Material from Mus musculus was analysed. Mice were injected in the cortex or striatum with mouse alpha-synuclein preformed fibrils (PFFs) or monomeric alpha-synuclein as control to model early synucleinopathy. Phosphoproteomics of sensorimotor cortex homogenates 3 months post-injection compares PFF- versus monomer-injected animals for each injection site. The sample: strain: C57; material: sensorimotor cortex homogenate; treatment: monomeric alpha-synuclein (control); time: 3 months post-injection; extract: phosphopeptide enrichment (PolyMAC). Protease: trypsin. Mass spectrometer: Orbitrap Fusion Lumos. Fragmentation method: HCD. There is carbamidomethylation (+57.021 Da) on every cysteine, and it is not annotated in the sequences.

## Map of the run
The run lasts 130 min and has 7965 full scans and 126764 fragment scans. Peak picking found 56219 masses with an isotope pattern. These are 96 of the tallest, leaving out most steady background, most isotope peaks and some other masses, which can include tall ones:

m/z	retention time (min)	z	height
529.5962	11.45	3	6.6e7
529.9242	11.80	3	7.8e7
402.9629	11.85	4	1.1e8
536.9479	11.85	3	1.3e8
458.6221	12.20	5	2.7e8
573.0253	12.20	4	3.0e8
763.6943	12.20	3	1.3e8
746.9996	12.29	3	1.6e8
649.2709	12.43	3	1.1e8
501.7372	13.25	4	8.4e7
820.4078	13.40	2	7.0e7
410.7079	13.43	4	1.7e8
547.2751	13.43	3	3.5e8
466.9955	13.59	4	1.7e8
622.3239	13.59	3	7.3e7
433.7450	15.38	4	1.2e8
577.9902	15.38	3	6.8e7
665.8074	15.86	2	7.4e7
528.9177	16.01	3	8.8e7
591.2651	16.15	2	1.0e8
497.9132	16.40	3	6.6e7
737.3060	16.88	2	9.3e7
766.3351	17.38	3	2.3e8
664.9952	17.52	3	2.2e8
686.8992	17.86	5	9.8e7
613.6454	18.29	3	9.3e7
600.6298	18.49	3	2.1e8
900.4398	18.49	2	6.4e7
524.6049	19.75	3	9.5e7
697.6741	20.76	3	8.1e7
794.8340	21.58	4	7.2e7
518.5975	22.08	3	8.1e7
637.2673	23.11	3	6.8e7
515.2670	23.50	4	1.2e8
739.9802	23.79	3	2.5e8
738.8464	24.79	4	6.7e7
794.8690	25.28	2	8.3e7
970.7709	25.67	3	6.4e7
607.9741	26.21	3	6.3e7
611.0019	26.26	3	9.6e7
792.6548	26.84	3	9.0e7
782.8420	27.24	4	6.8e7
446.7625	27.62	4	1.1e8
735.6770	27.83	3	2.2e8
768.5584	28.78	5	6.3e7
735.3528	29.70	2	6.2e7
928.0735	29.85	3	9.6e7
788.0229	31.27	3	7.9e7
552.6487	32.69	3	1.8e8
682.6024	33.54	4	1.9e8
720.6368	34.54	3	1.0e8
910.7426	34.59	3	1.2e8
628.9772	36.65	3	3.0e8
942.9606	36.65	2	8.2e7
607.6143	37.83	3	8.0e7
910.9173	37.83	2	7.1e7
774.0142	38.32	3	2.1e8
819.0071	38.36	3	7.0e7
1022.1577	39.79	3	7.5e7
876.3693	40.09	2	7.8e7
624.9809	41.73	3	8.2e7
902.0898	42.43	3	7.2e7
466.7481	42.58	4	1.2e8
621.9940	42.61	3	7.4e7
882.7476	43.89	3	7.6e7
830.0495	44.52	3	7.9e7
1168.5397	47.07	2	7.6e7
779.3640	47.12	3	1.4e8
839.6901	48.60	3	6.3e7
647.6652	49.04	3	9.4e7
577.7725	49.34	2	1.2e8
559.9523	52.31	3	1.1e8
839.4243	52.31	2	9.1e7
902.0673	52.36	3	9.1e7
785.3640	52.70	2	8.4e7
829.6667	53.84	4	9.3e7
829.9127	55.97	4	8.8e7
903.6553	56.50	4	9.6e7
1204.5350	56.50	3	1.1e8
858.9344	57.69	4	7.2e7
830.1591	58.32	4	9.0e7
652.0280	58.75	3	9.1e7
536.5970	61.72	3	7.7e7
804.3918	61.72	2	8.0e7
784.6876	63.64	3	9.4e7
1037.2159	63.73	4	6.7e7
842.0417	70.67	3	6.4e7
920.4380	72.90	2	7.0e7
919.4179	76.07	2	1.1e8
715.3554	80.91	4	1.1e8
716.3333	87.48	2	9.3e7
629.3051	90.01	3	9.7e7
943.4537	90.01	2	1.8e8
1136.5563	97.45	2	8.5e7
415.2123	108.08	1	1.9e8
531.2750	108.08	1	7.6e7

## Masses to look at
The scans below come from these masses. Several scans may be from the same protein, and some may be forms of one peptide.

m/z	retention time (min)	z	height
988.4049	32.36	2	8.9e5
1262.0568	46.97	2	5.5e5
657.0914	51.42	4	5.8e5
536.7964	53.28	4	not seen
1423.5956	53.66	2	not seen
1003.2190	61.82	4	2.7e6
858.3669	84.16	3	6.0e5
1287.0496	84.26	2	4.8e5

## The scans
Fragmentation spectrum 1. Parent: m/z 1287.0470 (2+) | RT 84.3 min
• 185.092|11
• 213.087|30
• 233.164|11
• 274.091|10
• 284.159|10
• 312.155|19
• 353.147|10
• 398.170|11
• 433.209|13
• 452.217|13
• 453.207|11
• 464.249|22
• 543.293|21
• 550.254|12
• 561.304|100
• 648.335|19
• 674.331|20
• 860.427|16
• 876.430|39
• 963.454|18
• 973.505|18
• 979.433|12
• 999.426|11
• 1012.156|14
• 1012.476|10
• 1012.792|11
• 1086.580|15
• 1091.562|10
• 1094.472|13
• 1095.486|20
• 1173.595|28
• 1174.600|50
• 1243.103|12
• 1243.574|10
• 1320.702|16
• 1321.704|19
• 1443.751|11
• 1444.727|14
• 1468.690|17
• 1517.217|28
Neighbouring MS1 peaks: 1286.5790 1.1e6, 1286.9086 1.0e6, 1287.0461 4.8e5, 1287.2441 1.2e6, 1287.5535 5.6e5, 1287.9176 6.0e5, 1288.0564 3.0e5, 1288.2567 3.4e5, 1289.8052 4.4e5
Annotation: 398.170 -> b_3; 464.249 -> y_4; 561.304 -> y_5; 648.335 -> y_6; 876.430 -> y_8; 963.454 -> y_9; 1173.595 -> y_11
Interpretation: YAYFN(+0.98)GCS(+79.97)SPTAPLSPMSPPGYK
Assignment confidence: 0.50
Other candidates: YAYFNGCSS(+79.97)PTAPLSPMSPPGYK selected as M+1 - 0.25; YAYFNGCSSPT(+79.97)APLSPMSPPGYK selected as M+1 - 0.10; YAYFNGCS(+79.97)SPTAPLSPMSPPGYK selected as M+1 - 0.05
Source protein: Gap junction alpha-1 protein (Gja1, P23242)

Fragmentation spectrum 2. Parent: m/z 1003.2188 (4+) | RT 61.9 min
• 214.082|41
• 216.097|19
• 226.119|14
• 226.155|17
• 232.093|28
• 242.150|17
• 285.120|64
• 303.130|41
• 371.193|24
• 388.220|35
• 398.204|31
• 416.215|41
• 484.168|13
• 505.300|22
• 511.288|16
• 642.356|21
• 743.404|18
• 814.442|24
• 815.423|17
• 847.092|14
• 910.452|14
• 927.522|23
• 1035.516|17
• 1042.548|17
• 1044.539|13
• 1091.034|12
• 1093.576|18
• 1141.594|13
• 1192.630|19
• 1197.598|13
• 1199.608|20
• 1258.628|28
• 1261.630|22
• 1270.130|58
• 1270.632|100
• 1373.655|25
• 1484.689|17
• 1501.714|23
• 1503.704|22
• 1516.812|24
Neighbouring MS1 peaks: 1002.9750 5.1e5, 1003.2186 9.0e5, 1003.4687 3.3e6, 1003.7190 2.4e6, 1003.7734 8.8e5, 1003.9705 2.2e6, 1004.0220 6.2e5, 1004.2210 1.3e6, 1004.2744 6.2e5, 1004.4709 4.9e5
Annotation: 214.082 -> b_3-H2O; 216.097 -> int QS; 226.155 -> int PK; 232.093 -> b_3; 242.150 -> int LQ; 285.120 -> b_4-H2O; 303.130 -> b_4; 388.220 -> a_5; 398.204 -> b_5-H2O; 416.215 -> b_5; 505.300 -> y_5; 511.288 -> b_6-H2O; 642.356 -> y_6; 743.404 -> y_7; 814.442 -> y_8; 847.092 -> y_23+++; 927.522 -> y_9; 1035.516 -> y_19++; 1042.548 -> y_10; 1091.034 -> y_20-H2O++; 1258.628 -> y_12; 1270.130 -> y_23++; 1270.632 -> y_23++ M+1; 1373.655 -> y_13; 1484.689 -> y_14-NH3; 1501.714 -> y_14
Interpretation: SGSALLQSQS(+79.97)STEDPKDEPTELKQDSEDLATHSSALK
Assignment confidence: 0.25
Other candidates: SGSALLQSQSS(+79.97)TEDPKDEPTELKQDSEDLATHSSALK - 0.25; SGSALLQS(+79.97)QSSTEDPKDEPTELKQDSEDLATHSSALK - 0.25; SGSALLQSQSST(+79.97)EDPKDEPTELKQDSEDLATHSSALK - 0.15
Same sequence; the site is what is uncertain.
Source protein: E3 ubiquitin-protein ligase BRE1A (Rnf20, Q5DTM8)

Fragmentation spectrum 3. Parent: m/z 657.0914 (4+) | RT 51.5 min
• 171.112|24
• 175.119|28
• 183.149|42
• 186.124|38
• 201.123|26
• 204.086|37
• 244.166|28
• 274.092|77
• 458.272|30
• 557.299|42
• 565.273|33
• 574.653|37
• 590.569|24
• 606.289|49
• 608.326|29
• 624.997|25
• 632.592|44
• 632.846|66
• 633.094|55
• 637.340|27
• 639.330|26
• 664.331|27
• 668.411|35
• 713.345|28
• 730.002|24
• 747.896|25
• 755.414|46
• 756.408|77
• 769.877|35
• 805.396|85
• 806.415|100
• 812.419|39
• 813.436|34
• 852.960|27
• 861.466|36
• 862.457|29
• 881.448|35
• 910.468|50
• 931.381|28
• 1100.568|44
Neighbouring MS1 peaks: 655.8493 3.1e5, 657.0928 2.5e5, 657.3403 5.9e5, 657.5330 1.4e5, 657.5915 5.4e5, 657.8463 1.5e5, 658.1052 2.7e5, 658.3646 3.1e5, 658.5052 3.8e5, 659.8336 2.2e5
Annotation: 171.112 -> b_2; 175.119 -> y_1; 557.299 -> y_10-H3PO4++; 565.273 -> b_6; 606.289 -> y_10++; 632.592 -> p-H3PO4++++; 632.846 -> p-H3PO4++++ M+1; 633.094 -> p-H3PO4++++ M+2; 713.345 -> y_12++; 756.408 -> y_14-H3PO4++; 769.877 -> y_13++; 805.396 -> y_14++; 806.415 -> b_8; 861.466 -> y_16-H3PO4++; 910.468 -> y_16++
Interpretation: VAAGHELQPLAIVDQRPSSRASS(+79.97)R
Assignment confidence: 0.25
Other candidates: VAAGHELQPLAIVDQRPSS(+79.97)RASSR - 0.25; VAAGHELQPLAIVDQRPS(+79.97)SRASSR - 0.25; VAAGHELQPLAIVDQRPSSRAS(+79.97)SR - 0.15
Same sequence; the site is what is uncertain.
Source protein: Gap junction alpha-1 protein (Gja1, P23242)

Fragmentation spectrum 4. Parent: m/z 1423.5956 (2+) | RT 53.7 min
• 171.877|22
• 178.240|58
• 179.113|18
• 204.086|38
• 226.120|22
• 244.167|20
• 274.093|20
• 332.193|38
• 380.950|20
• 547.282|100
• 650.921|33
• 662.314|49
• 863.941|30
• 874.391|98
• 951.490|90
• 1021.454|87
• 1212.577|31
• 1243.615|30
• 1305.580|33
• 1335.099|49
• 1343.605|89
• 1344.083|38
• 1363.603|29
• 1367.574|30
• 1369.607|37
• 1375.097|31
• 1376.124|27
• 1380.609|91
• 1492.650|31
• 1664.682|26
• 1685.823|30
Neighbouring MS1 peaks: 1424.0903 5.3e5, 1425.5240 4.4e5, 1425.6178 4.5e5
Annotation: 332.193 -> y_3; 547.282 -> y_5; 662.314 -> y_6; 874.391 -> y_8; 1021.454 -> y_9; 1380.609 -> y_12
Interpretation: M(+15.99)GQAGSTISNS(+79.97)HAQPFDFPDDSQNAK
Assignment confidence: 0.25
Other candidates: M(+15.99)GQAGSTIS(+79.97)NSHAQPFDFPDDSQNAK - 0.15; M(+15.99)GQAGS(+79.97)TISNSHAQPFDFPDDSQNAK - 0.10; M(+15.99)GQAGST(+79.97)ISNSHAQPFDFPDDSQNAK - 0.05
Same sequence; the site is what is uncertain.
Source protein: Gap junction alpha-1 protein (Gja1, P23242), if the peptide is right

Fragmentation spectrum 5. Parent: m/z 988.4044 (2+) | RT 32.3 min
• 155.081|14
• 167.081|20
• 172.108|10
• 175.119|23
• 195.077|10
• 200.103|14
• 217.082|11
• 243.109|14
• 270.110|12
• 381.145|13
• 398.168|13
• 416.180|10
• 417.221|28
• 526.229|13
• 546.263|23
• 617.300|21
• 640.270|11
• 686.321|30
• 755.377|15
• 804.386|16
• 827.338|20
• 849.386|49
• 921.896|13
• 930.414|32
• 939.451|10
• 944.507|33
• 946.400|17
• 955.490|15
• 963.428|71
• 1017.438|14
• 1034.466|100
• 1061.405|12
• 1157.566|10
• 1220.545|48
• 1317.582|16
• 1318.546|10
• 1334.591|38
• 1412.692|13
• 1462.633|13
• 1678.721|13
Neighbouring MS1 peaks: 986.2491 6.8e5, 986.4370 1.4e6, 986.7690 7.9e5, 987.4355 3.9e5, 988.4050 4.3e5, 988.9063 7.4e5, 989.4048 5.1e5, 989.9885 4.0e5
Annotation: 172.108 -> a_2; 175.119 -> y_1; 200.103 -> b_2; 217.082 -> int SE; 243.109 -> int QN; 270.110 -> b_3-NH3; 398.168 -> b_4-H2O; 416.180 -> b_4; 417.221 -> y_3; 526.229 -> b_5-H2O; 546.263 -> y_4; 617.300 -> y_5; 640.270 -> b_6-H2O; 686.321 -> y_6-H3PO4; 827.338 -> b_7-NH3; 849.386 -> y_7-H3PO4; 963.428 -> y_8-H3PO4; 1034.466 -> y_9-H3PO4; 1061.405 -> y_8; 1220.545 -> y_10-H3PO4; 1334.591 -> y_11-H3PO4; 1462.633 -> y_12-H3PO4; 1678.721 -> y_14-H3PO4
Interpretation: QASEQNWANYS(+79.97)AEQNR
Assignment confidence: 0.99
Other candidates: nothing close
Source protein: Gap junction alpha-1 protein (Gja1, P23242)

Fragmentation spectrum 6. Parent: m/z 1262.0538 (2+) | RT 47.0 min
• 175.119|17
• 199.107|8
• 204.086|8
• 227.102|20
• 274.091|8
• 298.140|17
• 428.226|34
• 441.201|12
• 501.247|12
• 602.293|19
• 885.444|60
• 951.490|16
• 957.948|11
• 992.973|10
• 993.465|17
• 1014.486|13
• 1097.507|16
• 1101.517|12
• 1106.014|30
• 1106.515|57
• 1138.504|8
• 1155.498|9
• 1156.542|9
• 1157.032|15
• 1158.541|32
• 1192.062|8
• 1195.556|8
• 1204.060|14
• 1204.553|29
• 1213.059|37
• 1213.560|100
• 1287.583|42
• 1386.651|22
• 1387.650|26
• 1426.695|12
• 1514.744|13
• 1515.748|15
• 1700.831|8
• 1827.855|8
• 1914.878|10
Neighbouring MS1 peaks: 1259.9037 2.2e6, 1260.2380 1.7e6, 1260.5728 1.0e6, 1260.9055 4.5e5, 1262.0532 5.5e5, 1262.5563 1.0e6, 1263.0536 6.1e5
Annotation: 175.119 -> y_1; 199.107 -> int TP; 227.102 -> int PE; 298.140 -> int PEA; 441.201 -> b_4; 501.247 -> y_3; 602.293 -> y_4; 885.444 -> y_7; 992.973 -> y_19-H3PO4++; 1014.486 -> y_8; 1101.517 -> y_9; 1106.014 -> y_21-H3PO4++; 1106.515 -> y_21-H3PO4++ M+1; 1156.542 -> y_22-H3PO4++; 1158.541 -> y_10; 1213.059 -> p-H3PO4++; 1213.560 -> p-H3PO4++ M+1; 1287.583 -> y_11; 1386.651 -> y_12; 1387.650 -> y_12 M+1; 1514.744 -> y_13; 1515.748 -> y_13 M+1
Interpretation: (+42.01)-ATPEAS(+79.97)GSGEKVEGSEPSVTYYR
Assignment confidence: 0.60
Other candidates: (+42.01)-ATPEASGS(+79.97)GEKVEGSEPSVTYYR - 0.40
Same sequence; the site is what is uncertain.
Source protein: Cytochrome b5 type B (Cyb5b, Q9CQX2)

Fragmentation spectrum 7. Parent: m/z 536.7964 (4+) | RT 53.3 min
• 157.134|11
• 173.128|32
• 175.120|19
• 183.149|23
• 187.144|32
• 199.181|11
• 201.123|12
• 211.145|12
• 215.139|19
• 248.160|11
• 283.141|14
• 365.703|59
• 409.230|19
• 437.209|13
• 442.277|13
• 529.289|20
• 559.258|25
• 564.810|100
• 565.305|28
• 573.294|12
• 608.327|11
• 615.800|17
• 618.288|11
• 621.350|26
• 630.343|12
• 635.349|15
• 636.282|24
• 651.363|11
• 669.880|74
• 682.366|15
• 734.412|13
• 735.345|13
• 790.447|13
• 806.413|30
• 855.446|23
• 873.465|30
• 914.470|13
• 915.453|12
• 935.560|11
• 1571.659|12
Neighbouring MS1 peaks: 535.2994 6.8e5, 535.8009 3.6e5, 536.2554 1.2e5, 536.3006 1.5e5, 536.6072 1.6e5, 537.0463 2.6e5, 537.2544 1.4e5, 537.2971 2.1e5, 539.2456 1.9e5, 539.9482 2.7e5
Annotation: 175.120 -> y_1; 183.149 -> int PL-CO; 211.145 -> int PL; 283.141 -> b_6++; 365.703 -> y_6++; 529.289 -> y_9++; 564.810 -> y_10++; 621.350 -> y_11++; 669.880 -> y_12++; 682.366 -> y_19+++; 790.447 -> y_14++; 806.413 -> b_8
Interpretation: VAAGHELQPLAIVDQRPSSR
Assignment confidence: 0.90
Other candidates: nothing close
Source protein: Gap junction alpha-1 protein (Gja1, P23242)

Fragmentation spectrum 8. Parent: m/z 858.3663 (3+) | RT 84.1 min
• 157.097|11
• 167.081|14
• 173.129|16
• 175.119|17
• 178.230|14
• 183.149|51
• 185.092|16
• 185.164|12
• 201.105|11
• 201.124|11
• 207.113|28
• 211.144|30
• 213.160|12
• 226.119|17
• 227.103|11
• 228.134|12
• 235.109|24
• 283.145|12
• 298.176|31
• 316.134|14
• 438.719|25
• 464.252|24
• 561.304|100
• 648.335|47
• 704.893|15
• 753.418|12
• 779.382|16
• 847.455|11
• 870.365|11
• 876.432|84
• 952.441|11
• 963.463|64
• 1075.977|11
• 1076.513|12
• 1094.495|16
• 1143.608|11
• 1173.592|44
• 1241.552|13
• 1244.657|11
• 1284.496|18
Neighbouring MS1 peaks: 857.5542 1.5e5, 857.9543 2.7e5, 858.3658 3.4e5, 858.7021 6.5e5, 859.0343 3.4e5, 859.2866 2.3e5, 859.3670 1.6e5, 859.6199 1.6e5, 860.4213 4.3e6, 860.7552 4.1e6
Annotation: 157.097 -> int SP-CO; 167.081 -> int SP-H2O; 173.129 -> int LS-CO; 183.149 -> int PL-CO; 185.092 -> int SP; 201.124 -> int LS; 207.113 -> a_2; 211.144 -> int PL; 235.109 -> b_2; 298.176 -> int PLS; 316.134 -> int SPM; 438.719 -> y_8++; 464.252 -> y_4; 561.304 -> y_5; 648.335 -> y_6; 779.382 -> y_7; 876.432 -> y_8; 963.463 -> y_9; 1173.592 -> y_11
Interpretation: YAY(+79.97)FN(+0.98)GCSSPTAPLSPMSPPGYK
Assignment confidence: 0.55
Other candidates: YAYFNGCSS(+79.97)PTAPLSPMSPPGYK selected as M+1 - 0.25; YAYFNGCS(+79.97)SPTAPLSPMSPPGYK selected as M+1 - 0.05
Source protein: Gap junction alpha-1 protein (Gja1, P23242)

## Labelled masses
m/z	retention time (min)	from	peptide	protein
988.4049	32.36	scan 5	QASEQNWANYS(+79.97)AEQNR	Gja1
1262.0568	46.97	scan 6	(+42.01)-ATPEAS(+79.97)GSGEKVEGSEPSVTYYR (site uncertain)	Cyb5b
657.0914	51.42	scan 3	VAAGHELQPLAIVDQRPSSRASS(+79.97)R (site uncertain)	Gja1
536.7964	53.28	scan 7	VAAGHELQPLAIVDQRPSSR	Gja1
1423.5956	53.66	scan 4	M(+15.99)GQAGSTISNS(+79.97)HAQPFDFPDDSQNAK (only a guess)	Gja1, if the peptide is right
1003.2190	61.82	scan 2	SGSALLQSQS(+79.97)STEDPKDEPTELKQDSEDLATHSSALK (site uncertain)	Rnf20
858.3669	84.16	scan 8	YAY(+79.97)FN(+0.98)GCSSPTAPLSPMSPPGYK (modification uncertain)	Gja1
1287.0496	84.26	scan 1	YAYFN(+0.98)GCS(+79.97)SPTAPLSPMSPPGYK (modification uncertain)	Gja1

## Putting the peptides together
- Scans 1, 3, 5, 7 and 8: 4 peptides of Gap junction alpha-1 protein (Gja1, P23242). These scans cover residues 265-287, 304-319 and 347-370 of its 382 residues. Scan 4 may belong here too.